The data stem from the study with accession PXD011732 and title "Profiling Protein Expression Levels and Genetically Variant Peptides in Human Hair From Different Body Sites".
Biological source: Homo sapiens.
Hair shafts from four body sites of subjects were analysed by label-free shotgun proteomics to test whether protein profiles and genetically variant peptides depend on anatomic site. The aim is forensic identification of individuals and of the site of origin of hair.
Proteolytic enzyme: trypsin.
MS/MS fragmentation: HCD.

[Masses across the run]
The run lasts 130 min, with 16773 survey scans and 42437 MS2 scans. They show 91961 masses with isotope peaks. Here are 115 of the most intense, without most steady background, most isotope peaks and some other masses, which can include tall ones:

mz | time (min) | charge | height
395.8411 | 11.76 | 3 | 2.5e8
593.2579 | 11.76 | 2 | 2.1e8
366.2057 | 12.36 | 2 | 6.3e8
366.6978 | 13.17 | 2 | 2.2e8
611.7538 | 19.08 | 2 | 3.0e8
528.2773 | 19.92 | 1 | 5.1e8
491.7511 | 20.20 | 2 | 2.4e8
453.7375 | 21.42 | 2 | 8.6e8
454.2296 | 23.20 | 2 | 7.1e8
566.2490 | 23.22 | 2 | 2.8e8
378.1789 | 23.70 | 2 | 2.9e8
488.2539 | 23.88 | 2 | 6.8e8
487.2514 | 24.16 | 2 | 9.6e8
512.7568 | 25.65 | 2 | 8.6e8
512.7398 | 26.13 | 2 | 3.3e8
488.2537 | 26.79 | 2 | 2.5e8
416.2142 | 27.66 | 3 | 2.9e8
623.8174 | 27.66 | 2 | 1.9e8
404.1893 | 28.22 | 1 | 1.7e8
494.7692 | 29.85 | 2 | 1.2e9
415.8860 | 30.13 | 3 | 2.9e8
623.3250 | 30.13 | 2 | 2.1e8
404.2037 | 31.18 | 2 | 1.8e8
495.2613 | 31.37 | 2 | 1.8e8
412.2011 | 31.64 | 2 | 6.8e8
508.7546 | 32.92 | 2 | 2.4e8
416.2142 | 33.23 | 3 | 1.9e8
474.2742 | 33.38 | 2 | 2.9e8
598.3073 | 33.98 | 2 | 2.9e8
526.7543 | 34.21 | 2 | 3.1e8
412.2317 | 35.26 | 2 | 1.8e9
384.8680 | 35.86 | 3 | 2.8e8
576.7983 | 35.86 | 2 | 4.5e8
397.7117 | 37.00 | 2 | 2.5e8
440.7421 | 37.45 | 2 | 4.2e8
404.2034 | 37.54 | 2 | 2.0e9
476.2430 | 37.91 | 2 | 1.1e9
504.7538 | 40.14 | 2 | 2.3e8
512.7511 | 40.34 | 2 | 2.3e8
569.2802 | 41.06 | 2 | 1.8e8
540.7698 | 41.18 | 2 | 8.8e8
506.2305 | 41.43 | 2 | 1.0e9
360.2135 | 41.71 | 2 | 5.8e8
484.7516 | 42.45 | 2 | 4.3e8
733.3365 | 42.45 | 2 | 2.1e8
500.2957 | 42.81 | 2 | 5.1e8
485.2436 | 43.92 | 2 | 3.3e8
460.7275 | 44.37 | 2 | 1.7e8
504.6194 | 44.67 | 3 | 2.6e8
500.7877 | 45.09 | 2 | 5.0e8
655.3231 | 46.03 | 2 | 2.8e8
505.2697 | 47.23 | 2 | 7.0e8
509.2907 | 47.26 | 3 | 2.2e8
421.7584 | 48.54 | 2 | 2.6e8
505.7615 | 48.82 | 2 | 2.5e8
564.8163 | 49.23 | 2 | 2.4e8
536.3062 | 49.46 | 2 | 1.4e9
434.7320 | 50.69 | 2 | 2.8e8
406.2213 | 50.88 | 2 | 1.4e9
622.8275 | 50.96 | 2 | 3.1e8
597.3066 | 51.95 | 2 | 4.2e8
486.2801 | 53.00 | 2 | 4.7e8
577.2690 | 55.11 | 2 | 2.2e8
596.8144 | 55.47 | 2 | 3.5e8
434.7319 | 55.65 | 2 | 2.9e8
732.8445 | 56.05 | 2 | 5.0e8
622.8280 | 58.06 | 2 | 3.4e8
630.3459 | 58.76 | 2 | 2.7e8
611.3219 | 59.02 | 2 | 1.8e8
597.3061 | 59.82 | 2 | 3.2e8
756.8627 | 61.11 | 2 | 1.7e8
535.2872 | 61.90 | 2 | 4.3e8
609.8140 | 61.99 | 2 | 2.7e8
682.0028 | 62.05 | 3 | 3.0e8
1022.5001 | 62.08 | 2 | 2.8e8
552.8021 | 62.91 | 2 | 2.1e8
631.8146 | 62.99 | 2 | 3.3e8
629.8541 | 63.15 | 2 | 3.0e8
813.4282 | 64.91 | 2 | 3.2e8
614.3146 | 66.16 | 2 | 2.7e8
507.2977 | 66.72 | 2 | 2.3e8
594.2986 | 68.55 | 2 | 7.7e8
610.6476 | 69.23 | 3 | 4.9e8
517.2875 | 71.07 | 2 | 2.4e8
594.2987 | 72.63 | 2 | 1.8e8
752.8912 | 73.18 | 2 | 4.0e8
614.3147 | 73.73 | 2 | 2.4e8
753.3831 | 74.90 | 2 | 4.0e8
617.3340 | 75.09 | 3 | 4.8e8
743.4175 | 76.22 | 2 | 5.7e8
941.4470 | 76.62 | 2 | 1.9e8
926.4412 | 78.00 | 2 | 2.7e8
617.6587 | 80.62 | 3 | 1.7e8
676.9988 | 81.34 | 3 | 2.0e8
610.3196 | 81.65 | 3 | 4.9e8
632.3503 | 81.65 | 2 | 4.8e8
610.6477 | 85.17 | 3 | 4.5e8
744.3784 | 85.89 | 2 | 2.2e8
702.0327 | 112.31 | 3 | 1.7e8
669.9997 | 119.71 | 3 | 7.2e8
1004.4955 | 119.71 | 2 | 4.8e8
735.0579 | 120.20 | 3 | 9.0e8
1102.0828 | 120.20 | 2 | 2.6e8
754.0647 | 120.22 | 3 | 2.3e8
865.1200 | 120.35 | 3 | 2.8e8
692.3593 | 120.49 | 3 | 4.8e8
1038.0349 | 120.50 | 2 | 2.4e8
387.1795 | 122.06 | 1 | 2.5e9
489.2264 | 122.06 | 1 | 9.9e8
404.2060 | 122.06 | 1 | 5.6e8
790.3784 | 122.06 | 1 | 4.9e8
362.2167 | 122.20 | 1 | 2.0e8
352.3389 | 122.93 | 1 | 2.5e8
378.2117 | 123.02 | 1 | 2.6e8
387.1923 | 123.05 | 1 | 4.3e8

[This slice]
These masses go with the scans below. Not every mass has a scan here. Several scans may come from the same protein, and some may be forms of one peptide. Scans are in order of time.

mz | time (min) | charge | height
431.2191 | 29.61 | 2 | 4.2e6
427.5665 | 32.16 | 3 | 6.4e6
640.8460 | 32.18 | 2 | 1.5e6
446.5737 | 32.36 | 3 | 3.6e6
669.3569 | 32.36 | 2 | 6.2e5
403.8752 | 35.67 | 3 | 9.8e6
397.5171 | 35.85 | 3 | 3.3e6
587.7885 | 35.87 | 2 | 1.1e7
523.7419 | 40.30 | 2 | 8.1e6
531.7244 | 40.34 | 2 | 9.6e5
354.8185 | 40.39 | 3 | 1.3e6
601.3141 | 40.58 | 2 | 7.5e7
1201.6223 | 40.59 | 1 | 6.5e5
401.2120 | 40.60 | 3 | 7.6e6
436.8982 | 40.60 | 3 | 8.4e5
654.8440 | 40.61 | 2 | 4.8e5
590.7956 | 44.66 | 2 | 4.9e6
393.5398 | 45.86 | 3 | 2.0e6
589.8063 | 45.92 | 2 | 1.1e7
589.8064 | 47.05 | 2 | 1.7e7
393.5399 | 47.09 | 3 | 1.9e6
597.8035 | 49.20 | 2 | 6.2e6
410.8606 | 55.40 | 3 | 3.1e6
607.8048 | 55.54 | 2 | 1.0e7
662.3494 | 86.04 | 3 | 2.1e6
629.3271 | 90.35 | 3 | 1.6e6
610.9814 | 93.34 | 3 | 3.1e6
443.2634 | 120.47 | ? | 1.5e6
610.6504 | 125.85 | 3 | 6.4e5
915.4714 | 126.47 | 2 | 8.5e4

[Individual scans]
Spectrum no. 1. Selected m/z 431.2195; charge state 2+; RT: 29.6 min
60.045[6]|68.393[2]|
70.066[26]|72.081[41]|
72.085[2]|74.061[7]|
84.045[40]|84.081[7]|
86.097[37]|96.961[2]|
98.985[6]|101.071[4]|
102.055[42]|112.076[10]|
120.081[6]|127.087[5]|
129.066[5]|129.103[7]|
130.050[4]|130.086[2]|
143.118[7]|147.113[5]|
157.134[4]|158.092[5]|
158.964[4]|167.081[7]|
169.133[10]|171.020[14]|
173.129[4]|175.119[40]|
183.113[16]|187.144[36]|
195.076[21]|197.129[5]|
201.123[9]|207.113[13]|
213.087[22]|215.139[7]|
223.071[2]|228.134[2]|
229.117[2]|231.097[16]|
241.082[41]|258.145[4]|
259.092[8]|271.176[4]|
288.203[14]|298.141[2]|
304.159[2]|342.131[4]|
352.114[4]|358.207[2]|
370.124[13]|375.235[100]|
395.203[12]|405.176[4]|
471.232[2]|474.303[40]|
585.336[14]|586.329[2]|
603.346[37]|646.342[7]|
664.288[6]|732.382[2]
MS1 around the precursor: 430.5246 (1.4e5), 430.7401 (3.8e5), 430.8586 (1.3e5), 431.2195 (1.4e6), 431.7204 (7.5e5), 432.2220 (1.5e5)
Peptide: EEEVSLR, firm, 99%
Source protein: Keratin, type II cuticular Hb6 (KRT86, O43790) (or a close relative)
Assigned peaks: 60.05 (immonium S), 72.08 (immonium V), 84.05 (immonium E-H2O), 86.10 (immonium L/I), 102.06 (a1), 158.09 (y1-NH3), 173.13 (int(SL-CO)), 175.12 (y1), 183.11 (int(SL-H2O)), 201.12 (int(SL)), 229.12 (int(EV)), 231.10 (a2), 241.08 (b2-H2O), 259.09 (b2), 271.18 (y2-NH3), 288.20 (y2), 358.21 (y3-NH3), 370.12 (b3-H2O), 375.24 (y3), 474.30 (y4), 585.34 (y5-H2O), 603.35 (y5), 732.38 (y6)

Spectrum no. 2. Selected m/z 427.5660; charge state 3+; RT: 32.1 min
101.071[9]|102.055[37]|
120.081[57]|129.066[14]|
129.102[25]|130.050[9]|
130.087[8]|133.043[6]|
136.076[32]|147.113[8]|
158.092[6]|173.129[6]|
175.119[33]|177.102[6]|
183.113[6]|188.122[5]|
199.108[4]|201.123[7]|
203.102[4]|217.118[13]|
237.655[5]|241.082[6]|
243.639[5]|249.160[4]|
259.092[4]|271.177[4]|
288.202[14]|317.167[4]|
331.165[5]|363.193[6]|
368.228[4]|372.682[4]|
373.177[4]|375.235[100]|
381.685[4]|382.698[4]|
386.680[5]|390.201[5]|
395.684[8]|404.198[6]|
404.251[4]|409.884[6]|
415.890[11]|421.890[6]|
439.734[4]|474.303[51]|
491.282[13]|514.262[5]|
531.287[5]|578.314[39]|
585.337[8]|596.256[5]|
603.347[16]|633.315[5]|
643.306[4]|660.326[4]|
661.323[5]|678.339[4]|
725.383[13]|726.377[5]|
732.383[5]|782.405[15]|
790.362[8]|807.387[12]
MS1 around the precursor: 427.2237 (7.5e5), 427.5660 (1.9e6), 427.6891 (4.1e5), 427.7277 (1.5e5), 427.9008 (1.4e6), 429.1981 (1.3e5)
Relative to scan 1, this peptide measures about 419.25 Da heavier. Recurring here: that scan's y1, y2, y3, y4, y5 and y6. Moved by the same mass: that scan's b2 to 678.34 (b5 here).
Peptide: KKYEEEVSLR, firm, 99%
Source protein: Keratin, type II cuticular Hb6 (KRT86, O43790) (or a close relative)
Assigned peaks: 102.06 (immonium E), 129.10 (b2^2), 136.08 (immonium Y), 158.09 (y1-NH3), 173.13 (int(SL-CO)), 175.12 (y1), 183.11 (int(SL-H2O)), 188.12 (y3^2), 201.12 (int(SL)), 237.66 (y4^2), 241.08 (int(EE-H2O)), 259.09 (int(EE)), 271.18 (y2-NH3), 288.20 (y2), 331.17 (b5-NH3^2), 375.24 (y3), 395.68 (b6-NH3^2), 404.20 (b6^2), 421.89 (precursor-NH3^3), 474.30 (y4), 531.29 (b4-H2O), 585.34 (y5-H2O), 603.35 (y5), 660.33 (b5-H2O), 661.32 (b5-NH3), 678.34 (b5), 732.38 (y6), 790.36 (b6-NH3), 807.39 (b6)

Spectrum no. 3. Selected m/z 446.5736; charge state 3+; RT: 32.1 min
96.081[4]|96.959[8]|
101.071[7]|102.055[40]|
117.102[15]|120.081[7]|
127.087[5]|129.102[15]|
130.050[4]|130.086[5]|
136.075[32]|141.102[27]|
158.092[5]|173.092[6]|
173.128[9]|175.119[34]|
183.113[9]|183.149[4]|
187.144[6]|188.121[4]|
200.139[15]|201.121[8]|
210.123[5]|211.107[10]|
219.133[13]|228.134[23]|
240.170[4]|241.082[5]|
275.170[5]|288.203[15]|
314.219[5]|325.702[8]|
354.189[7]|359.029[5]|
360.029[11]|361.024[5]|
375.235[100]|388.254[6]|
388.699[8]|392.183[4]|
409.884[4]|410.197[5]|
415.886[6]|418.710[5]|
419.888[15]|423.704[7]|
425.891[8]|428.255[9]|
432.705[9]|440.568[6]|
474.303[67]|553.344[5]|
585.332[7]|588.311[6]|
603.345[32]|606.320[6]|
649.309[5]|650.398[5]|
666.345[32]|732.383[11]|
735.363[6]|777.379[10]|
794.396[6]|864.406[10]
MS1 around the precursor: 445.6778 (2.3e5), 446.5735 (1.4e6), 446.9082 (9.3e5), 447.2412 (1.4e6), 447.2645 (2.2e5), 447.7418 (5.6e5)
Peptide: KKYE[Carbamidomethyl]EEVSLR, speculative, 35% / KK[Carbamidomethyl]YEEEVSLR, speculative, 30%
Source protein: Keratin, type II cuticular Hb6 (KRT86, O43790) (or a close relative), if the peptide is right
Assigned peaks for the first candidate: 102.06 (immonium E), 129.10 (b2^2), 136.08 (immonium Y), 158.09 (y1-NH3), 173.13 (int(SL-CO)), 175.12 (y1), 183.11 (int(SL-H2O)), 188.12 (y3^2), 201.12 (int(SL)), 240.17 (b2-NH3), 288.20 (y2), 375.24 (y3), 423.70 (b6-H2O^2), 432.71 (b6^2), 440.57 (precursor-H2O^3), 474.30 (y4), 585.33 (y5-H2O), 588.31 (b4-H2O), 603.35 (y5), 606.32 (b4), 732.38 (y6), 735.36 (b5), 864.41 (b6)

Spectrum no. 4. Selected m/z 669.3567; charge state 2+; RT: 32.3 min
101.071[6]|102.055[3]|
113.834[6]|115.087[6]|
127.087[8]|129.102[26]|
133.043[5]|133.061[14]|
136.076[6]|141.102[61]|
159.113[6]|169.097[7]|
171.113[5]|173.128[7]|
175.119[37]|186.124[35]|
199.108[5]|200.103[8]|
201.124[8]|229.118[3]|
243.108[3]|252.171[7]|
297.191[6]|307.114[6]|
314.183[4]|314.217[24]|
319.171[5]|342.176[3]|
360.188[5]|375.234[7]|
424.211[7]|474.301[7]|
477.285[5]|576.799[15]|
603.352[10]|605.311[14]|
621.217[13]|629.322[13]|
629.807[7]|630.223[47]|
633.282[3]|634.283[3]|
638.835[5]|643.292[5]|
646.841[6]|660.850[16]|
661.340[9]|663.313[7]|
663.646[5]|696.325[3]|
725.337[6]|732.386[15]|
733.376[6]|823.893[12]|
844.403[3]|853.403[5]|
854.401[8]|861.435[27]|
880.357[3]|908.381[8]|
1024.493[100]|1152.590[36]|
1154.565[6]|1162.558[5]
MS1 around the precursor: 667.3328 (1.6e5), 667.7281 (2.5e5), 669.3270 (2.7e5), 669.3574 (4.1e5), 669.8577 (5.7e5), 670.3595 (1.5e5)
Relative to scan 2, this peptide measures about 57.02 Da heavier. Shared peaks include that scan's y1, y3, y4, y5 and y6.
Peptide: [Carbamidomethyl]-KKYEEEVSLR, fair, 75% / K[Carbamidomethyl]KYEEEVSLR, speculative, 10%
Source protein: Keratin, type II cuticular Hb6 (KRT86, O43790) (or a close relative)
Assigned peaks for the first candidate: 102.06 (immonium E), 136.08 (immonium Y), 173.13 (int(SL-CO)), 175.12 (y1), 186.12 (b1), 201.12 (int(SL)), 229.12 (int(EV)), 297.19 (b2-NH3), 314.22 (b2), 375.23 (y3), 474.30 (y4), 477.29 (b3), 576.80 (y9^2), 603.35 (y5), 660.85 (precursor-NH3^2), 732.39 (y6), 844.40 (y7-NH3), 861.44 (y7), 1024.49 (y8), 1152.59 (y9)

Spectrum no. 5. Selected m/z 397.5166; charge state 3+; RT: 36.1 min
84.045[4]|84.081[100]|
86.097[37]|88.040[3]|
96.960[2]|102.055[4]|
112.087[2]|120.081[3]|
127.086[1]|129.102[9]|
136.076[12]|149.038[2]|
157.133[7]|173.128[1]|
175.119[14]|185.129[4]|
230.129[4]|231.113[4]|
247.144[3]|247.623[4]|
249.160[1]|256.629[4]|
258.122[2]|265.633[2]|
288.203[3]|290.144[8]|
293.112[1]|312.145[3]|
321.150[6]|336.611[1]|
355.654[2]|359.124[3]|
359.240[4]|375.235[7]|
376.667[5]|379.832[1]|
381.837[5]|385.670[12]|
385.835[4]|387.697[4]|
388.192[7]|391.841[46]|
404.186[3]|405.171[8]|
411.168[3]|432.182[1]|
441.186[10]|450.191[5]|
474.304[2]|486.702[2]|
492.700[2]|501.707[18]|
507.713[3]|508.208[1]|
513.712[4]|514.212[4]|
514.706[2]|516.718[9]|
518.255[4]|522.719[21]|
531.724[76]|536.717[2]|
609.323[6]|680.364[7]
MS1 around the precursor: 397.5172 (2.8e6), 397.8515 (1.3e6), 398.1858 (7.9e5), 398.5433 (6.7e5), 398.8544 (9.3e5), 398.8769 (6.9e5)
Against scan 2, the neutral mass is about 90.15 Da lighter. Recurring here: that scan's y1, y2, y3 and y4. Shifted by that mass, divided by the ion's charge: scan 2's b6^2 to 359.12 (b5^2 here).
Peptide: KYEEEVSLR, carrying a calcium ion in place of two protons (+37.947 Da) at an undetermined site, good, 90%
Source protein: Keratin, type II cuticular Hb6 (KRT86, O43790) (or a close relative)
Assigned peaks: 84.05 (immonium E-H2O), 84.08 (immonium K-NH3), 86.10 (immonium L/I), 102.06 (immonium E), 112.09 (immonium R-NH3), 136.08 (immonium Y), 175.12 (y1), 288.20 (y2), 293.11 (int(YE)), 312.15 (y5-H2O^2), 321.15 (y5^2), 359.12 (b5^2), 375.24 (y3), 376.67 (y6-H2O^2), 385.67 (y6^2), 391.84 (precursor-NH3^3), 404.19 (b3-NH3), 441.19 (y7-H2O^2), 450.19 (y7^2), 474.30 (y4), 522.72 (y8-H2O^2), 531.72 (y8^2)

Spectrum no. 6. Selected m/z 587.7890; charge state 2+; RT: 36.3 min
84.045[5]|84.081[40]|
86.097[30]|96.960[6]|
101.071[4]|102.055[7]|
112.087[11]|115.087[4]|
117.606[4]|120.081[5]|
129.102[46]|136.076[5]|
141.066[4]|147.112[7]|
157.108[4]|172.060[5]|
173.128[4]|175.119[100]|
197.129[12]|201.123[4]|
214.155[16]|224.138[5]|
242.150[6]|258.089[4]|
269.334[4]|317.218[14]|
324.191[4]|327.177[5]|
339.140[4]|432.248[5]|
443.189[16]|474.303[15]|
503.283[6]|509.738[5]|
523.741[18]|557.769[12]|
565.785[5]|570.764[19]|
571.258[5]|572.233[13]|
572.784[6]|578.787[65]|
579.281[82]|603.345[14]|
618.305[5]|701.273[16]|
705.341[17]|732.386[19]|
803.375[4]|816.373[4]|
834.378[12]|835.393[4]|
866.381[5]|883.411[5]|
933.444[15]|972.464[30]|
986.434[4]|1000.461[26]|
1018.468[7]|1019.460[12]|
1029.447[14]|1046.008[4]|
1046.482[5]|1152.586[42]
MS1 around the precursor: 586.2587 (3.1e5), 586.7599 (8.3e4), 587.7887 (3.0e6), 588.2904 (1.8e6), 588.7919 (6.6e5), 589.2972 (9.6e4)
Compared with scan 5, the neutral mass is about 15.96 Da lighter. Shared peaks include scan 5's y1 and y4. Shifted by that mass, divided by the ion's charge: that scan's y8^2 to 523.74.
Peptide: KYEEEVSLR with a sodium ion in place of a proton (+21.982 Da) (unlocalised), good, 90%
Source protein: Keratin, type II cuticular Hb6 (KRT86, O43790) (or a close relative)
Assigned peaks: 84.05 (immonium E-H2O), 84.08 (immonium K-NH3), 86.10 (immonium L/I), 102.06 (immonium E), 112.09 (immonium R-NH3), 136.08 (immonium Y), 157.11 (y1-H2O), 173.13 (int(SL-CO)), 175.12 (y1), 201.12 (int(SL)), 443.19 (b3), 474.30 (y4), 523.74 (y8^2), 572.23 (b4), 578.79 (precursor-H2O^2), 579.28 (precursor-NH3^2), 603.35 (y5), 701.27 (b5), 732.39 (y6), 866.38 (y7-NH3), 883.41 (y7), 972.46 (a8), 1000.46 (b8), 1029.45 (y8-NH3), 1046.48 (y8)

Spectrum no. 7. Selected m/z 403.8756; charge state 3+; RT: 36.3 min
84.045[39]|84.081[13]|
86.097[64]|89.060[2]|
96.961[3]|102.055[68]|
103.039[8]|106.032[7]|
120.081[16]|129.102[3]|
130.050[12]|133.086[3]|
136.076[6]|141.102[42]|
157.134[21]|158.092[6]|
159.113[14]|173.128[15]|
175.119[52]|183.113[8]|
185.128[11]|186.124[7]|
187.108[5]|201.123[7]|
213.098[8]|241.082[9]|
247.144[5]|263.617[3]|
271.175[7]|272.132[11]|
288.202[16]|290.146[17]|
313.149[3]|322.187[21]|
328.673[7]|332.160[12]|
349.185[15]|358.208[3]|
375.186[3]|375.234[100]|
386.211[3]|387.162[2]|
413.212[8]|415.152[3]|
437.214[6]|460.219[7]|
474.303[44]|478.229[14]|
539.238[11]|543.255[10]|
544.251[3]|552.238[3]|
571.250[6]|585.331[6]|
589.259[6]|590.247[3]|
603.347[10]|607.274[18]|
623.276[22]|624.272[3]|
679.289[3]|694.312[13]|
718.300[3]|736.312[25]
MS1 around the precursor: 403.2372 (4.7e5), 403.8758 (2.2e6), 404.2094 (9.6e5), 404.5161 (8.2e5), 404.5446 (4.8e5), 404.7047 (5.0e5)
Relative to scan 5, the neutral mass is about 19.08 Da heavier. Shared peaks include that scan's y1, y2, y3 and y4.
Peptide: [Carbamidomethyl]-KYEEEVSLR, good, 85% / K[Carbamidomethyl]YEEEVSLR, speculative, 5%
Source protein: Keratin, type II cuticular Hb6 (KRT86, O43790) (or a close relative)
Assigned peaks for the first candidate: 84.05 (immonium E-H2O), 84.08 (immonium K-NH3), 86.10 (immonium L/I), 102.06 (immonium E), 136.08 (immonium Y), 158.09 (y1-NH3), 159.11 (int(VS-CO)), 173.13 (int(SL-CO)), 175.12 (y1), 183.11 (int(SL-H2O)), 186.12 (b1), 187.11 (int(VS)), 201.12 (int(SL)), 271.18 (y2-NH3), 288.20 (y2), 332.16 (b2-NH3), 349.19 (b2), 358.21 (y3-NH3), 375.23 (y3), 460.22 (b3-H2O), 474.30 (y4), 478.23 (b3), 585.33 (y5-H2O), 589.26 (b4-H2O), 590.25 (b4-NH3), 603.35 (y5), 607.27 (b4), 718.30 (b5-H2O), 736.31 (b5)

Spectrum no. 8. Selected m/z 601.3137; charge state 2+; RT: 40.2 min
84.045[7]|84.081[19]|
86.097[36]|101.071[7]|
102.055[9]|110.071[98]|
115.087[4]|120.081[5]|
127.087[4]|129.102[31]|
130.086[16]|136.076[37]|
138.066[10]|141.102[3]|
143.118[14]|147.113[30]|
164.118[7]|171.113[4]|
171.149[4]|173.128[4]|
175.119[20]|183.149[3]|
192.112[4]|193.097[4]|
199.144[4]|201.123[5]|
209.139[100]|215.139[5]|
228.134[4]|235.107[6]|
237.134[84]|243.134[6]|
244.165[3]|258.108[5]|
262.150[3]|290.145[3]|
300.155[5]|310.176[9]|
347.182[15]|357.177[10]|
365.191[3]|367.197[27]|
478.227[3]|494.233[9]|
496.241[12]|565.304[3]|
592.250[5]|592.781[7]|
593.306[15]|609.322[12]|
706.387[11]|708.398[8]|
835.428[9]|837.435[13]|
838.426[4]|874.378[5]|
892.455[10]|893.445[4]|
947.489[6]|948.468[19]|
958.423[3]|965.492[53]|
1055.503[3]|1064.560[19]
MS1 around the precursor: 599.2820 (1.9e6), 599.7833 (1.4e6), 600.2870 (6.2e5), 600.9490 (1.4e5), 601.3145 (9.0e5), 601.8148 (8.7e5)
Peptide: HVQEVLEGYK, firm, 99%
Source protein: Keratin, type II cuticular Hb6 (KRT86, O43790) (or a close relative)
Assigned peaks: 84.05 (immonium E-H2O), 84.08 (immonium K-NH3), 86.10 (immonium L/I), 101.07 (immonium Q), 102.06 (immonium E), 110.07 (immonium H), 129.10 (y1-H2O), 130.09 (y1-NH3), 136.08 (immonium Y), 147.11 (y1), 209.14 (a2), 215.14 (int(LE-CO)), 228.13 (int(VQ)), 237.13 (b2), 243.13 (int(LE)), 258.11 (int(QE)), 300.16 (int(LEG)), 310.18 (y2), 347.18 (b3-H2O), 357.18 (int(VQE)), 365.19 (b3), 367.20 (y3), 478.23 (y4-H2O), 494.23 (b4), 496.24 (y4), 565.30 (a5), 593.31 (b5), 609.32 (y5), 706.39 (b6), 708.40 (y6), 835.43 (b7), 837.44 (y7), 892.46 (b8), 947.49 (y8-H2O), 948.47 (y8-NH3), 965.49 (y8), 1055.50 (b9), 1064.56 (y9)

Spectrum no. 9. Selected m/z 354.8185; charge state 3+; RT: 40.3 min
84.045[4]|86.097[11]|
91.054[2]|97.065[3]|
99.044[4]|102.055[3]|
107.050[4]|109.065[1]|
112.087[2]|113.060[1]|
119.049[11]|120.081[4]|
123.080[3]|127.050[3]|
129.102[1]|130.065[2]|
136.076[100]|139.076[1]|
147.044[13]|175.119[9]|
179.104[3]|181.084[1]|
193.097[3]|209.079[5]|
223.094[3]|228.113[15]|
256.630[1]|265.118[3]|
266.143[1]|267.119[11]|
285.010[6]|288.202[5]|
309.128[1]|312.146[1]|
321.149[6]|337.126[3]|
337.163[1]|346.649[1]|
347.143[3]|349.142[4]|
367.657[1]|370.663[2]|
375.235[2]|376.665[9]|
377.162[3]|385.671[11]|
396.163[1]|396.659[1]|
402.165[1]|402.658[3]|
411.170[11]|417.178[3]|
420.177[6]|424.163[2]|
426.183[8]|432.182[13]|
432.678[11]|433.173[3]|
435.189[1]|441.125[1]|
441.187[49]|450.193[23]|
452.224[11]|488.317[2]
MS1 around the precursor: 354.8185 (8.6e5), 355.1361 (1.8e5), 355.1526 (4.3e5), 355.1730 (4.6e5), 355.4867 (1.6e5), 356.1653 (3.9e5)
Against scan 5, the neutral mass is about 128.09 Da lighter. Shared peaks include that scan's y1, y2, y3, y5^2, y6^2 and y7^2.
Peptide: YEEEVSLR with a calcium ion in place of two protons (+37.947 Da); the site is not settled, good, 90%
Source protein: Keratin, type II cuticular Hb6 (KRT86, O43790) (or a close relative)
Assigned peaks: 84.05 (immonium E-H2O), 86.10 (immonium L/I), 102.06 (immonium E), 112.09 (immonium R-NH3), 136.08 (immonium Y), 175.12 (y1), 265.12 (a2), 288.20 (y2), 312.15 (y5-H2O^2), 321.15 (y5^2), 349.14 (precursor-NH3^3), 375.24 (y3), 376.67 (y6-H2O^2), 377.16 (y6-NH3^2), 385.67 (y6^2), 441.19 (y7-H2O^2), 450.19 (y7^2)

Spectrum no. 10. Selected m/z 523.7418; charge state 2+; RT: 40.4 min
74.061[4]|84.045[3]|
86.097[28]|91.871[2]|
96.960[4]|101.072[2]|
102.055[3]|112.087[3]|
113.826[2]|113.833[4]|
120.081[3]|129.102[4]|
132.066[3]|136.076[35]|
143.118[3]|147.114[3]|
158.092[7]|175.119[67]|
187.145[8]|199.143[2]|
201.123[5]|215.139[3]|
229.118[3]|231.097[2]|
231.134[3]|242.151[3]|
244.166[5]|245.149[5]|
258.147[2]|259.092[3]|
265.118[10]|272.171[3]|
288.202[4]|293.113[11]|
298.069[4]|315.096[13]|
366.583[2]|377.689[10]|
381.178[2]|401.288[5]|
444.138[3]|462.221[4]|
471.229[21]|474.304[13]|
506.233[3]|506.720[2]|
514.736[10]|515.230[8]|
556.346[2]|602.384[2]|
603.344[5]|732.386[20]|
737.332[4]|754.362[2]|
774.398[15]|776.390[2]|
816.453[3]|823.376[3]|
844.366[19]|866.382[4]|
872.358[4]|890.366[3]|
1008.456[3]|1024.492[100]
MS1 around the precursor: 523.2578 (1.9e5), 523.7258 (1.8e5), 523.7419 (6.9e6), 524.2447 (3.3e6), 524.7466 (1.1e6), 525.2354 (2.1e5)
Against scan 6, the neutral mass is about 128.09 Da lighter. Recurring here: that scan's y1, y4, y5 and y6. Shifted by that mass: that scan's b3 to 315.10 (b2 here), b4 to 444.14 (b3 here), b8 to 872.36 (b7 here).
Peptide: YEEEVSLR, carrying a sodium ion in place of a proton (+21.982 Da) at an undetermined site, good, 90%
Source protein: Keratin, type II cuticular Hb6 (KRT86, O43790) (or a close relative)
Assigned peaks: 84.05 (immonium E-H2O), 86.10 (immonium L/I), 102.06 (immonium E), 112.09 (immonium R-NH3), 136.08 (immonium Y), 158.09 (y1-NH3), 175.12 (y1), 201.12 (int(SL)), 229.12 (int(EV)), 231.10 (int(EE-CO)), 259.09 (int(EE)), 288.20 (y2), 315.10 (b2), 444.14 (b3), 474.30 (y4), 514.74 (precursor-H2O^2), 515.23 (precursor-NH3^2), 603.34 (y5), 732.39 (y6), 844.37 (a7), 866.38 (y7-NH3), 872.36 (b7)

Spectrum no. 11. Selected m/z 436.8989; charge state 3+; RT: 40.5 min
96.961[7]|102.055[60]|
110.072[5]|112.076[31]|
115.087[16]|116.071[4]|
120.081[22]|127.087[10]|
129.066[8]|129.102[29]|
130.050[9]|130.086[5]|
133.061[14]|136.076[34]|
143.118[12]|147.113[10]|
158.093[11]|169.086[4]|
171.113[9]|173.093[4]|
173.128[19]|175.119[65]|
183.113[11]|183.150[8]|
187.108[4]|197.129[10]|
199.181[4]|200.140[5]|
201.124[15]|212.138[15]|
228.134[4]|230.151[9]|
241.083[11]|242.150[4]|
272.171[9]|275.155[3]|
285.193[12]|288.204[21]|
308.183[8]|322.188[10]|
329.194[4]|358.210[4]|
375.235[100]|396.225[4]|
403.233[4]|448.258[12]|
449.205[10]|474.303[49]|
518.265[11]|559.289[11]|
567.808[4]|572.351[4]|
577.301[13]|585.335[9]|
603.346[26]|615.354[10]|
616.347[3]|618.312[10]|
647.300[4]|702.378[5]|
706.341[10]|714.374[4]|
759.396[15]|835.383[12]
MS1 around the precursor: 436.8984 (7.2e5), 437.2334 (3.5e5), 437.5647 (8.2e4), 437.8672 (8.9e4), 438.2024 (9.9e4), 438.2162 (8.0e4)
Relative to scan 2, this peptide measures about 28.00 Da heavier. The peaks in common include that scan's y1, y2, y3, y4 and y5. Shifted by that mass: scan 2's b5 to 706.34, b6 to 835.38.
Peptide: KK[Formyl]YEEEVSLR, good, 85% / K[Formyl]KYEEEVSLR, speculative, 5%
Source protein: Keratin, type II cuticular Hb6 (KRT86, O43790) (or a close relative)
Assigned peaks for the first candidate: 102.06 (immonium E), 136.08 (immonium Y), 158.09 (y1-NH3), 173.13 (int(SL-CO)), 175.12 (y1), 183.11 (int(SL-H2O)), 187.11 (int(VS)), 201.12 (int(SL)), 285.19 (b2), 288.20 (y2), 358.21 (y3-NH3), 375.24 (y3), 448.26 (b3), 449.21 (int(K[Formyl]YE)), 474.30 (y4), 559.29 (b4-H2O), 577.30 (b4), 585.34 (y5-H2O), 603.35 (y5), 706.34 (b5), 714.37 (y6-H2O), 835.38 (b6)

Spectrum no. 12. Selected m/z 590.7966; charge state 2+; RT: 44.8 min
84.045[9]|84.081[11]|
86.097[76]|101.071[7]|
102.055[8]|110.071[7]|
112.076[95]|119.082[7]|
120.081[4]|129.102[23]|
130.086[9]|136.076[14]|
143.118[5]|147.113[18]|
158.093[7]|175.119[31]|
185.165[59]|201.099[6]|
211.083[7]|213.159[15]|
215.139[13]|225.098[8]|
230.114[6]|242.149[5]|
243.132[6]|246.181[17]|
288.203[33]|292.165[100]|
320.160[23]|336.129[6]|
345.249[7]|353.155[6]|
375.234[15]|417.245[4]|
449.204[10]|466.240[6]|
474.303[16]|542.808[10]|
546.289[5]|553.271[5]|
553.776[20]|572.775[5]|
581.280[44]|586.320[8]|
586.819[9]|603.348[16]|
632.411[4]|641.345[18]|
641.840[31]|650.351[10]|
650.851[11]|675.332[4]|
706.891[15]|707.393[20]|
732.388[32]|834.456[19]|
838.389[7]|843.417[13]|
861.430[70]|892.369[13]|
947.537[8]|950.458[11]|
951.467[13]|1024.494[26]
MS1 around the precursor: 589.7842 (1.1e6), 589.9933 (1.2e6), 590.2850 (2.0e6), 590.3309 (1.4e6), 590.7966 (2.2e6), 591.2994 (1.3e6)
Against scan 7, the neutral mass is about 29.03 Da lighter. Shared peaks include scan 7's y1, y2, y3, y4 and y5. Shifted by that mass: scan 7's b2 to 320.16, b3 to 449.20.
Peptide: K[Formyl]YEEEVSLR, good, 90%
Source protein: Keratin, type II cuticular Hb6 (KRT86, O43790) (or a close relative)
Assigned peaks: 84.05 (immonium E-H2O), 86.10 (immonium L/I), 102.06 (immonium E), 129.10 (a1), 136.08 (immonium Y), 158.09 (y1-NH3), 175.12 (y1), 288.20 (y2), 292.17 (a2), 320.16 (b2), 375.23 (y3), 449.20 (b3), 474.30 (y4), 586.32 (y5-NH3), 603.35 (y5), 732.39 (y6), 843.42 (y7-H2O), 861.43 (y7), 1024.49 (y8)

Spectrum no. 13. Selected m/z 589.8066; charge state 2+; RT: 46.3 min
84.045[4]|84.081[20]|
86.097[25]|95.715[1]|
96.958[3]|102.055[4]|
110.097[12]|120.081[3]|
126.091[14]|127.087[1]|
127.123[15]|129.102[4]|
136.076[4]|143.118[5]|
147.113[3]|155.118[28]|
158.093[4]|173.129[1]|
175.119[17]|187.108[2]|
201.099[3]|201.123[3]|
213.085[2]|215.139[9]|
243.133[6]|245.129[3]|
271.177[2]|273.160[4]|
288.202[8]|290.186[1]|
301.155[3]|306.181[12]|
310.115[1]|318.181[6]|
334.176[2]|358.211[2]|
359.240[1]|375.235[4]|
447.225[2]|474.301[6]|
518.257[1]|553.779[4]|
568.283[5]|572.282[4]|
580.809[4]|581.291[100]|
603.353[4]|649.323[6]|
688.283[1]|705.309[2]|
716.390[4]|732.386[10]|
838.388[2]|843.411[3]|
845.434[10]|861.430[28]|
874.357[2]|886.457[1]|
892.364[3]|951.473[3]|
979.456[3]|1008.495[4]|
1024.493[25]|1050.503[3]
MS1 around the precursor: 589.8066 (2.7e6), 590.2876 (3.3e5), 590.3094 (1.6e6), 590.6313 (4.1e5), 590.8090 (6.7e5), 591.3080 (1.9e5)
Compared with scan 7, the neutral mass is about 31.01 Da lighter. Shared peaks include that scan's y1, y2, y3, y4 and y5. Moved by the same mass: scan 7's b1 to 155.12, b2 to 318.18, b3 to 447.23, b5 to 705.31.
Peptide: [Delta:H(2)C(2)]-KYEEEVSLR, good, 90%
Source protein: Keratin, type II cuticular Hb6 (KRT86, O43790) (or a close relative)
Assigned peaks: 84.05 (immonium E-H2O), 84.08 (immonium K-NH3), 86.10 (immonium L/I), 102.06 (immonium E), 127.12 (a1), 136.08 (immonium Y), 155.12 (b1), 158.09 (y1-NH3), 173.13 (int(SL-CO)), 175.12 (y1), 187.11 (int(VS)), 201.12 (int(SL)), 271.18 (y2-NH3), 288.20 (y2), 290.19 (a2), 301.16 (b2-NH3), 318.18 (b2), 358.21 (y3-NH3), 375.24 (y3), 447.23 (b3), 474.30 (y4), 581.29 (precursor-NH3^2), 603.35 (y5), 688.28 (b5-NH3), 705.31 (b5), 732.39 (y6), 843.41 (y7-H2O), 861.43 (y7), 1024.49 (y8)

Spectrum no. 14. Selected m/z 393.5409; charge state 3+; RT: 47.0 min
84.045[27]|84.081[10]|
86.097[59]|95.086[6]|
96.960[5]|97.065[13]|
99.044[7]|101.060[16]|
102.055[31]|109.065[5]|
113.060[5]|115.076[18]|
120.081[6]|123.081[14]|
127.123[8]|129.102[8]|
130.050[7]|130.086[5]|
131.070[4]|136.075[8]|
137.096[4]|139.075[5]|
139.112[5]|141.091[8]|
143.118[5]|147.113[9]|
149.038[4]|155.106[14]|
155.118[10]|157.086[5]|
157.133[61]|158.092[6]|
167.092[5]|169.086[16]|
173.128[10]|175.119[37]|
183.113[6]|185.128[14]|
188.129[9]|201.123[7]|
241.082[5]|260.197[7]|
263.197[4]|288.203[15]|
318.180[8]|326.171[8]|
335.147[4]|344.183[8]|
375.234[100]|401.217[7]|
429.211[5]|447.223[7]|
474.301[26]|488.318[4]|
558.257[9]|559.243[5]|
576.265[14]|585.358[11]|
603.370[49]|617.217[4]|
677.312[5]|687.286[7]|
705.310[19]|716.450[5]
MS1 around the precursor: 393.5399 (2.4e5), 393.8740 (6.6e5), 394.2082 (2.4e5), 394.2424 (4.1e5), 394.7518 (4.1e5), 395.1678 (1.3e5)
The same neutral mass as scan 13, in a different charge state. Shared peaks include that scan's b1, b2, b3, b5, y1, y2, y3 and y4.
Peptide: [Delta:H(2)C(2)]-KYEEEVSLR, good, 85%
Source protein: Keratin, type II cuticular Hb6 (KRT86, O43790) (or a close relative)
Assigned peaks: 84.05 (immonium E-H2O), 84.08 (immonium K-NH3), 86.10 (immonium L/I), 102.06 (immonium E), 127.12 (a1), 136.08 (immonium Y), 155.12 (b1), 158.09 (y1-NH3), 173.13 (int(SL-CO)), 175.12 (y1), 183.11 (int(SL-H2O)), 201.12 (int(SL)), 288.20 (y2), 318.18 (b2), 375.23 (y3), 429.21 (b3-H2O), 447.22 (b3), 474.30 (y4), 558.26 (b4-H2O), 559.24 (b4-NH3), 576.27 (b4), 677.31 (a5), 705.31 (b5)

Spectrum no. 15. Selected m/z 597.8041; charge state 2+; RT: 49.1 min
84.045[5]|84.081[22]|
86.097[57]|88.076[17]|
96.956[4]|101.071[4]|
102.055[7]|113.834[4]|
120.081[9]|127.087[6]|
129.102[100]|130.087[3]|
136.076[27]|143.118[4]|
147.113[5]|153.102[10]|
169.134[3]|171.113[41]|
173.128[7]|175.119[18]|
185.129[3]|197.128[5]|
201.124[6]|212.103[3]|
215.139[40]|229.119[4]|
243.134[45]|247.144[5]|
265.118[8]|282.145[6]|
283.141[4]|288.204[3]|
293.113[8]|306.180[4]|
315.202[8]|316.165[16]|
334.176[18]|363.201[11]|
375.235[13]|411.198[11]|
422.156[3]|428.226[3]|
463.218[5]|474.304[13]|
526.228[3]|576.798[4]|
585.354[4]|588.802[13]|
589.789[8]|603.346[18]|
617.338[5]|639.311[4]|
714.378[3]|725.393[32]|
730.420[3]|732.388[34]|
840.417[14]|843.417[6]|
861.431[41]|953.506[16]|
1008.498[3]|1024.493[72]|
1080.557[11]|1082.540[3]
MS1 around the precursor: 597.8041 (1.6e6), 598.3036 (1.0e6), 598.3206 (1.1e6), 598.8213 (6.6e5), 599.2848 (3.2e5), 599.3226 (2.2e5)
Relative to scan 7, the neutral mass is about 15.01 Da lighter. Recurring here: that scan's y1, y2, y3, y4 and y5. Shifted by that mass: scan 7's b1 to 171.11, b2 to 334.18, b3 to 463.22.
Peptide: [Acetyl]-KYEEEVSLR, tentative, 55% / K[Acetyl]YEEEVSLR, speculative, 30%
Source protein: Keratin, type II cuticular Hb6 (KRT86, O43790) (or a close relative)
Assigned peaks for the first candidate: 84.05 (immonium E-H2O), 84.08 (immonium K-NH3), 86.10 (immonium L/I), 102.06 (immonium E), 136.08 (immonium Y), 143.12 (a1), 171.11 (b1), 173.13 (int(SL-CO)), 175.12 (y1), 201.12 (int(SL)), 229.12 (int(EV)), 265.12 (int(YE-CO)), 288.20 (y2), 293.11 (int(YE)), 306.18 (a2), 316.17 (b2-H2O), 334.18 (b2), 375.24 (y3), 422.16 (int(YEE)), 463.22 (b3), 474.30 (y4), 588.80 (precursor-H2O^2), 603.35 (y5), 714.38 (y6-H2O), 732.39 (y6), 843.42 (y7-H2O), 861.43 (y7), 1024.49 (y8)

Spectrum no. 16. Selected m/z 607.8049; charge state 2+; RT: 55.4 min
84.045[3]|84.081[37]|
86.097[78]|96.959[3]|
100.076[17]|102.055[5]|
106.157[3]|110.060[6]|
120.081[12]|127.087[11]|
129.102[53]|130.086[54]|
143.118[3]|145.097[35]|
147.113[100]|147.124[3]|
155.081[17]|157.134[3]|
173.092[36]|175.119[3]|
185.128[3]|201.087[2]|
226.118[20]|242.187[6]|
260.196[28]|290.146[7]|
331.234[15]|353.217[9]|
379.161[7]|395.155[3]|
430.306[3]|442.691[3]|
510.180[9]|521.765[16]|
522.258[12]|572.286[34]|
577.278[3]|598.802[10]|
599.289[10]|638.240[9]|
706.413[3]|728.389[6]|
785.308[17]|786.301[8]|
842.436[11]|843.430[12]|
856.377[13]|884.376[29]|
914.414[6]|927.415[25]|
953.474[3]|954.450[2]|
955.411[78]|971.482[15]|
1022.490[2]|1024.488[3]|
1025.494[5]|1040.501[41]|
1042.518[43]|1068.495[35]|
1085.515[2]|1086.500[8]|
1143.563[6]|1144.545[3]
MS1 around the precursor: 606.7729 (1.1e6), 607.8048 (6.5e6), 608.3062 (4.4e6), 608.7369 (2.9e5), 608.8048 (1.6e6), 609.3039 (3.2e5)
Peptide: ATAENEFVALK with a sodium ion in place of a proton (+21.982 Da); the site is not settled, good, 90%
Source protein: Keratin, type II cuticular Hb6 (KRT86, O43790) (or a close relative)
Assigned peaks: 84.05 (immonium E-H2O), 84.08 (immonium K-NH3), 86.10 (immonium L/I), 102.06 (immonium E), 120.08 (immonium F), 129.10 (y1-H2O), 130.09 (y1-NH3), 145.10 (a2), 147.11 (y1), 155.08 (b2-H2O), 157.13 (int(AL-CO)), 173.09 (b2), 185.13 (int(AL)), 201.09 (int(AE)), 226.12 (b3-H2O), 242.19 (y2-H2O), 260.20 (y2), 331.23 (y3), 430.31 (y4), 521.77 (y9^2), 572.29 (y10^2), 598.80 (precursor-H2O^2), 599.29 (precursor-NH3^2), 638.24 (b6), 728.39 (y6), 785.31 (b7), 842.44 (y7), 856.38 (a8), 884.38 (b8), 927.42 (a9), 953.47 (y8-H2O), 954.45 (y8-NH3), 955.41 (b9), 971.48 (y8), 1025.49 (y9-NH3), 1040.50 (a10), 1042.52 (y9), 1068.50 (b10), 1143.56 (y10)

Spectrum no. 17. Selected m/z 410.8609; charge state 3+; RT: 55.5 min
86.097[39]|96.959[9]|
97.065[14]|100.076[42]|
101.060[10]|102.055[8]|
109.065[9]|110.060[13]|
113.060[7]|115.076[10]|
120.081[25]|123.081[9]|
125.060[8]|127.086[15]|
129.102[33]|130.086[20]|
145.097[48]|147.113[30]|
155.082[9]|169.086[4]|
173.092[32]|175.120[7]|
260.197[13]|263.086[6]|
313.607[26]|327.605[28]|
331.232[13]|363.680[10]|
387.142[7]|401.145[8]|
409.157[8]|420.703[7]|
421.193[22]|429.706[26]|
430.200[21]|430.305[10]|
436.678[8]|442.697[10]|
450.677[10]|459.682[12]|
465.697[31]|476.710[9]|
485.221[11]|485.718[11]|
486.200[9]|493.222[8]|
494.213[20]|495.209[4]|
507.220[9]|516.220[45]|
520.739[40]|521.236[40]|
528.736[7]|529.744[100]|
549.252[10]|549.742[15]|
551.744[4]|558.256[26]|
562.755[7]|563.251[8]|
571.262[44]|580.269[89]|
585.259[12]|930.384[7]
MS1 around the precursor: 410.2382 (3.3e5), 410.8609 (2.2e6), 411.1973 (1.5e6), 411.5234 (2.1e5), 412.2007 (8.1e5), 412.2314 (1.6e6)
Compared with scan 16, this peptide measures about 15.97 Da heavier. Recurring here: that scan's b2, y1, y2, y3 and y4. Shifted by that mass, divided by the ion's charge: that scan's y9^2 to 529.74, y10^2 to 580.27.
Peptide: ATAENEFVALK with a calcium ion in place of two protons (+37.947 Da) (unlocalised), good, 90%
Source protein: Keratin, type II cuticular Hb6 (KRT86, O43790) (or a close relative)
Assigned peaks: 86.10 (immonium L/I), 102.06 (immonium E), 120.08 (immonium F), 129.10 (y1-H2O), 130.09 (y1-NH3), 145.10 (a2), 147.11 (y1), 155.08 (b2-H2O), 173.09 (b2), 260.20 (y2), 331.23 (y3), 430.31 (y4), 485.22 (y8-H2O^2), 485.72 (y8-NH3^2), 520.74 (y9-H2O^2), 521.24 (y9-NH3^2), 529.74 (y9^2), 571.26 (y10-H2O^2), 580.27 (y10^2)

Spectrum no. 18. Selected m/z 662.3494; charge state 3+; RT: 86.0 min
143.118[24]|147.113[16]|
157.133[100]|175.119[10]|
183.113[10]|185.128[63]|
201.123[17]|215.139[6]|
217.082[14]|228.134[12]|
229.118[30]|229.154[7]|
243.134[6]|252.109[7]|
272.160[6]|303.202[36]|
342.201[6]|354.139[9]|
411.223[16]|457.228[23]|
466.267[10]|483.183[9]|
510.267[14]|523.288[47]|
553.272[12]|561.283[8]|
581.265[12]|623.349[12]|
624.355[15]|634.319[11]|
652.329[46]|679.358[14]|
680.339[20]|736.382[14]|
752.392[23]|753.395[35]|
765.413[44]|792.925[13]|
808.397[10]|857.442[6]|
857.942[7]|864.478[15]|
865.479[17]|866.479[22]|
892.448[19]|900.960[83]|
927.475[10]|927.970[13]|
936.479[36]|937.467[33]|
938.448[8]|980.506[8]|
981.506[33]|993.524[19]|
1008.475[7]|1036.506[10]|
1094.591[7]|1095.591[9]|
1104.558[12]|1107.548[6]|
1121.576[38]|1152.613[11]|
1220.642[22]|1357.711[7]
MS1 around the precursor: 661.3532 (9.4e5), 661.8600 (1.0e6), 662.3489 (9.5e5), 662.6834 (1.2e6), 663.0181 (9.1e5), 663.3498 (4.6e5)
Peptide: LASELNHVQEVLEGYK[Formyl]K, good, 85%
Source protein: Keratin, type II cuticular Hb6 (KRT86, O43790) (or a close relative)
Assigned peaks: 147.11 (y1), 157.13 (a2), 185.13 (b2), 201.12 (int(EV-CO)), 215.14 (int(EL-CO)), 217.08 (int(SE)), 228.13 (int(LN)), 229.12 (int(EV)), 243.13 (int(EL)), 252.11 (int(NH)), 272.16 (b3), 303.20 (y2), 342.20 (int(EVL)), 466.27 (y3), 523.29 (y4), 561.28 (b10^2), 634.32 (y5-H2O), 652.33 (y5), 679.36 (y11^2), 736.38 (y12^2), 765.41 (y6), 792.93 (y13^2), 857.44 (y14^2), 857.94 (y14^2 iso1), 864.48 (y7), 892.45 (y15-NH3^2), 900.96 (y15^2), 927.48 (y16-H2O^2), 927.97 (y16-NH3^2), 936.48 (y16^2), 993.52 (y8), 1104.56 (y9-NH3), 1357.71 (y11)

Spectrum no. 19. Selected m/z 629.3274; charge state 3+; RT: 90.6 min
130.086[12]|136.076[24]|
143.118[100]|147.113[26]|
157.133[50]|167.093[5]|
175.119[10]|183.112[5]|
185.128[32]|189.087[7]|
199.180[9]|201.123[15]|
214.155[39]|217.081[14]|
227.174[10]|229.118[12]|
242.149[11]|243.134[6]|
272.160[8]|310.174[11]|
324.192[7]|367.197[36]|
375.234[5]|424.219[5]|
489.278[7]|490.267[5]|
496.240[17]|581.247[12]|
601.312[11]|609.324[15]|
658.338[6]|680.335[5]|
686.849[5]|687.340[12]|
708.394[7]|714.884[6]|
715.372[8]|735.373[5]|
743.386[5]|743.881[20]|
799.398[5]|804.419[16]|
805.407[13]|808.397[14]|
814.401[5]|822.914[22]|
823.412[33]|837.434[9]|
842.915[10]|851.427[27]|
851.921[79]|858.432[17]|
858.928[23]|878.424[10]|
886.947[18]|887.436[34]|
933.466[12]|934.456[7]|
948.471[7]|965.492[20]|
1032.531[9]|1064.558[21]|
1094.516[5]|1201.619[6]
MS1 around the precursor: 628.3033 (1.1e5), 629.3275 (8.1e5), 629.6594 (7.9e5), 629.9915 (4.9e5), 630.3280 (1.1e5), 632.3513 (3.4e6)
Peptide: LASE[Carbamidomethyl]LNHVQEVLEGYK, tentative, 45% / [Carbamidomethyl]-LASELNHVQEVLEGYK, speculative, 20% / LASELNH[Carbamidomethyl]VQEVLEGYK, speculative, 5%
Source protein: Keratin, type II cuticular Hb6 (KRT86, O43790) (or a close relative), if the peptide is right
Assigned peaks for the first candidate: 130.09 (y1-NH3), 136.08 (immonium Y), 147.11 (y1), 157.13 (a2), 185.13 (b2), 272.16 (b3), 310.17 (y2), 367.20 (y3), 496.24 (y4), 601.31 (y10^2), 609.32 (y5), 658.34 (y11^2), 708.39 (y6), 714.88 (y12^2), 799.40 (y13-NH3^2), 837.43 (y7), 842.92 (y14-NH3^2), 851.43 (y14^2), 878.42 (y15-NH3^2), 886.95 (y15^2), 948.47 (y8-NH3), 965.49 (y8), 1064.56 (y9), 1201.62 (y10)

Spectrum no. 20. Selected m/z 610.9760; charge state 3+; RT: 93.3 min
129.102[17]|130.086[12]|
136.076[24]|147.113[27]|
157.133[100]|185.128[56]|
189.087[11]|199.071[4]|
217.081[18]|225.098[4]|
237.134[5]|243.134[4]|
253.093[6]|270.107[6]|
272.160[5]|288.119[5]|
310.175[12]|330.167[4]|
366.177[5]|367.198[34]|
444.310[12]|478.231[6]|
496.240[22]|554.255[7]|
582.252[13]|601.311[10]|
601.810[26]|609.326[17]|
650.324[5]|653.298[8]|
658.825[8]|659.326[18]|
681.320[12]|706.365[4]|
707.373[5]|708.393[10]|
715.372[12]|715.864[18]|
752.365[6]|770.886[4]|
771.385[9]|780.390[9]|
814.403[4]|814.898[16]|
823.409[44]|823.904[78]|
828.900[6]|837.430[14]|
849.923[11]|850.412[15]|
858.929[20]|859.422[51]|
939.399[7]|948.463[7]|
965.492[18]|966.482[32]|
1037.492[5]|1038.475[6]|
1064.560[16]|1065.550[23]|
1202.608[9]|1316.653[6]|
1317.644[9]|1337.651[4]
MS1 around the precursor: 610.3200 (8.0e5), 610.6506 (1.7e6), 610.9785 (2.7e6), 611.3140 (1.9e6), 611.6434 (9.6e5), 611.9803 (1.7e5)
Relative to scan 8, this peptide measures about 629.29 Da heavier. Recurring here: scan 8's y1, y2, y3, y4, y5, y6 and y7.
Peptide: LASELN[Deamidated]HVQ[Deamidated]EVLEGYK, good, 90%
Source protein: Keratin, type II cuticular Hb6 (KRT86, O43790) (or a close relative)
Assigned peaks: 129.10 (y1-H2O), 130.09 (y1-NH3), 136.08 (immonium Y), 147.11 (y1), 157.13 (a2), 185.13 (b2), 189.09 (int(SE-CO)), 199.07 (int(SE-H2O)), 217.08 (int(SE)), 225.10 (int(N[Deamidated]H-CO)), 237.13 (int(HV)), 243.13 (int(EL)), 253.09 (int(N[Deamidated]H)), 270.11 (int(ASE-H2O)), 272.16 (b3), 288.12 (int(ASE)), 310.18 (y2), 330.17 (int(SEL)), 366.18 (int(LN[Deamidated]H)), 367.20 (y3), 478.23 (y4-H2O), 496.24 (y4), 601.81 (y10^2), 609.33 (y5), 650.32 (y11-H2O^2), 659.33 (y11^2), 708.39 (y6), 715.86 (y12^2), 752.37 (b14-H2O^2), 771.39 (y13-H2O^2), 780.39 (y13^2), 814.90 (y14-H2O^2), 823.90 (y14^2), 837.43 (y7), 850.41 (y15-H2O^2), 859.42 (y15^2), 948.46 (y8-H2O), 966.48 (y8), 1065.55 (y9), 1202.61 (y10), 1317.64 (y11)

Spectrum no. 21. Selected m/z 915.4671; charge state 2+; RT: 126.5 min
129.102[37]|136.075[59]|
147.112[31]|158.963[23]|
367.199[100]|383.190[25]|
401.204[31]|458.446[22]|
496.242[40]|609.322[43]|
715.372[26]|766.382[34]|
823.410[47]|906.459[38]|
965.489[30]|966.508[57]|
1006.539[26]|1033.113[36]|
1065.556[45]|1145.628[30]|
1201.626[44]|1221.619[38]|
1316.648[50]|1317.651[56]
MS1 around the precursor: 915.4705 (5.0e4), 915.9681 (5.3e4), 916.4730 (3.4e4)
Relative to scan 8, the neutral mass is about 628.31 Da heavier. Recurring here: that scan's y1, y3, y4, y5 and y8. Shifted by that mass: scan 8's b5 to 1221.62 (b11 here).
Peptide: LASELDHVQEVLEGYK, good, 85%
Assigned peaks: 129.10 (y1-H2O), 136.08 (immonium Y), 147.11 (y1), 367.20 (y3), 383.19 (b4-H2O), 401.20 (b4), 496.24 (y4), 609.32 (y5), 715.37 (y12^2), 766.38 (b7), 823.41 (y14^2), 906.46 (precursor-H2O^2), 965.49 (y8), 1201.63 (y10), 1221.62 (b11), 1316.65 (y11), 1317.65 (y11 iso1)

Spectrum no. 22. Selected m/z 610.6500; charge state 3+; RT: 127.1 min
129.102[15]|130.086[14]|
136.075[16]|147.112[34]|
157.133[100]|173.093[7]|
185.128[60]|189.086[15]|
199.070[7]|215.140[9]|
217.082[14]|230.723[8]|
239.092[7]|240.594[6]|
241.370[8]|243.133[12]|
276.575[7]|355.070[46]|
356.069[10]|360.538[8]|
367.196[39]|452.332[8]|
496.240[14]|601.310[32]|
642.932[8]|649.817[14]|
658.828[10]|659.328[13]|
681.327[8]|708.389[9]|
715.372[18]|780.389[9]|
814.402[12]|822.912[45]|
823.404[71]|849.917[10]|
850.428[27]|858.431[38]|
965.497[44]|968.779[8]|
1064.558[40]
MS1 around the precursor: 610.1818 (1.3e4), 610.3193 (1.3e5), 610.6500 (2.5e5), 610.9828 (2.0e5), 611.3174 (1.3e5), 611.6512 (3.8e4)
The same neutral mass as scan 21, in a different charge state. Recurring here: scan 21's y1, y3, y4, y8, y12^2 and y14^2.
Peptide: LASELDHVQEVLEGYK, good, 85%
Assigned peaks: 129.10 (y1-H2O), 130.09 (y1-NH3), 136.08 (immonium Y), 147.11 (y1), 157.13 (a2), 185.13 (b2), 189.09 (int(SE-CO)), 199.07 (int(SE-H2O)), 215.14 (int(EL-CO)), 217.08 (int(SE)), 243.13 (int(EL)), 367.20 (y3), 496.24 (y4), 601.31 (y10^2), 649.82 (y11-H2O^2), 658.83 (y11^2), 659.33 (b12-NH3^2), 708.39 (y6), 715.37 (y12^2), 814.40 (y14-H2O^2), 823.40 (y14^2), 849.92 (y15-H2O^2), 965.50 (y8), 1064.56 (y9)

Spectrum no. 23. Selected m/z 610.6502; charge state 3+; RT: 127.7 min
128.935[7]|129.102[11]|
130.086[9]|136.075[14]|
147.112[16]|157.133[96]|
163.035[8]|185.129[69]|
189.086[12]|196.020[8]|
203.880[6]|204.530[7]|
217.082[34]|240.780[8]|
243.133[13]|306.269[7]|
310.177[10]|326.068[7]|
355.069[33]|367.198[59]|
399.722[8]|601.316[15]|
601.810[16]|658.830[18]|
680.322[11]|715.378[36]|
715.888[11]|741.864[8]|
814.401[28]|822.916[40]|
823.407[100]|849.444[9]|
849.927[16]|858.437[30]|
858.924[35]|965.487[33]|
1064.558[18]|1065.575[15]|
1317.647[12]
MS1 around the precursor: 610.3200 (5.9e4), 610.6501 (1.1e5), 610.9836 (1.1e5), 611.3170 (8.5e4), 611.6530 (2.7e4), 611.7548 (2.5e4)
The same precursor as scan 22. The peaks in common include scan 22's y1, y3, y8, y9, y10^2, y11^2, y12^2 and y14^2.
Peptide: LASELDHVQEVLEGYK, good, 85%
Assigned peaks: 129.10 (y1-H2O), 130.09 (y1-NH3), 136.08 (immonium Y), 147.11 (y1), 157.13 (a2), 185.13 (b2), 189.09 (int(SE-CO)), 217.08 (int(SE)), 243.13 (int(EL)), 310.18 (y2), 367.20 (y3), 601.32 (y10^2), 658.83 (y11^2), 715.38 (y12^2), 814.40 (y14-H2O^2), 823.41 (y14^2), 849.93 (y15-H2O^2), 858.92 (y15^2), 965.49 (y8), 1064.56 (y9), 1317.65 (b12-NH3)

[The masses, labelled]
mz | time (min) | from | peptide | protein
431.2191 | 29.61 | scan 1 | EEEVSLR | KRT86 (or a close relative)
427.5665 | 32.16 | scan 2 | KKYEEEVSLR | KRT86 (or a close relative)
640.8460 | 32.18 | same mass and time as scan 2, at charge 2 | KKYEEEVSLR | KRT86 (or a close relative)
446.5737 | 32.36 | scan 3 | KKYE[Carbamidomethyl]EEVSLR (only a guess) | KRT86 (or a close relative), if the peptide is right
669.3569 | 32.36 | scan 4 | [Carbamidomethyl]-KKYEEEVSLR (site uncertain) | KRT86 (or a close relative)
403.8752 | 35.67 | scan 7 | [Carbamidomethyl]-KYEEEVSLR (site uncertain) | KRT86 (or a close relative)
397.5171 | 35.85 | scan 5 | KYEEEVSLR plus a calcium ion in place of two protons (+37.947 Da), site not determined | KRT86 (or a close relative)
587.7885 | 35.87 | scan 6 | KYEEEVSLR with a sodium ion in place of a proton (+21.982 Da); the site is not settled | KRT86 (or a close relative)
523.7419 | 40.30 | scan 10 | YEEEVSLR with a sodium ion in place of a proton (+21.982 Da); the site is not settled | KRT86 (or a close relative)
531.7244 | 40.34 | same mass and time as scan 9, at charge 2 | YEEEVSLR plus a calcium ion in place of two protons (+37.947 Da), site not determined | KRT86 (or a close relative)
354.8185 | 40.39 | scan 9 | YEEEVSLR with a calcium ion in place of two protons (+37.947 Da) (unlocalised) | KRT86 (or a close relative)
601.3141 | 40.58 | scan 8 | HVQEVLEGYK | KRT86 (or a close relative)
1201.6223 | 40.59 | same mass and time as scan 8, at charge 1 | HVQEVLEGYK | KRT86 (or a close relative)
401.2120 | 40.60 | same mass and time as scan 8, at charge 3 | HVQEVLEGYK | KRT86 (or a close relative)
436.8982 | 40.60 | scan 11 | KK[Formyl]YEEEVSLR (site uncertain) | KRT86 (or a close relative)
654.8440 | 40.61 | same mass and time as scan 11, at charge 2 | KK[Formyl]YEEEVSLR (site uncertain) | KRT86 (or a close relative)
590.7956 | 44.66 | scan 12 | K[Formyl]YEEEVSLR | KRT86 (or a close relative)
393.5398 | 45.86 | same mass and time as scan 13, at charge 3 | [Delta:H(2)C(2)]-KYEEEVSLR | KRT86 (or a close relative)
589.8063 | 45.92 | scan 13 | [Delta:H(2)C(2)]-KYEEEVSLR | KRT86 (or a close relative)
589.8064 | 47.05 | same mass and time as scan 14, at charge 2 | [Delta:H(2)C(2)]-KYEEEVSLR | KRT86 (or a close relative)
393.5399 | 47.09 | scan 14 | [Delta:H(2)C(2)]-KYEEEVSLR | KRT86 (or a close relative)
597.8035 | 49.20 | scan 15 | [Acetyl]-KYEEEVSLR (site uncertain) | KRT86 (or a close relative)
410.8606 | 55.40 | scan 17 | ATAENEFVALK with a calcium ion in place of two protons (+37.947 Da) (unlocalised) | KRT86 (or a close relative)
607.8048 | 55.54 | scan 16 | ATAENEFVALK plus a sodium ion in place of a proton (+21.982 Da), site not determined | KRT86 (or a close relative)
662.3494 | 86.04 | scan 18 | LASELNHVQEVLEGYK[Formyl]K | KRT86 (or a close relative)
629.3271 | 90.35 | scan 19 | LASE[Carbamidomethyl]LNHVQEVLEGYK (only a guess) | KRT86 (or a close relative), if the peptide is right
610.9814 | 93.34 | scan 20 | LASELN[Deamidated]HVQ[Deamidated]EVLEGYK | KRT86 (or a close relative)
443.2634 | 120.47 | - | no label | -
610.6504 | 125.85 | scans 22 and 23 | LASELDHVQEVLEGYK | -
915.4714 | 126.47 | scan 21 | LASELDHVQEVLEGYK | -

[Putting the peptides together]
- Scans 1, 2, 4, 5, 6, 7, 8, 9, 10, 11, 12, 13, 14, 15, 16, 17, 18 and 20: 8 peptides of Keratin, type II cuticular Hb6 (KRT86, O43790). These scans cover residues 176-212 of its 486 residues. Each could also come from a close relative. Scans 3 and 19 may belong here too.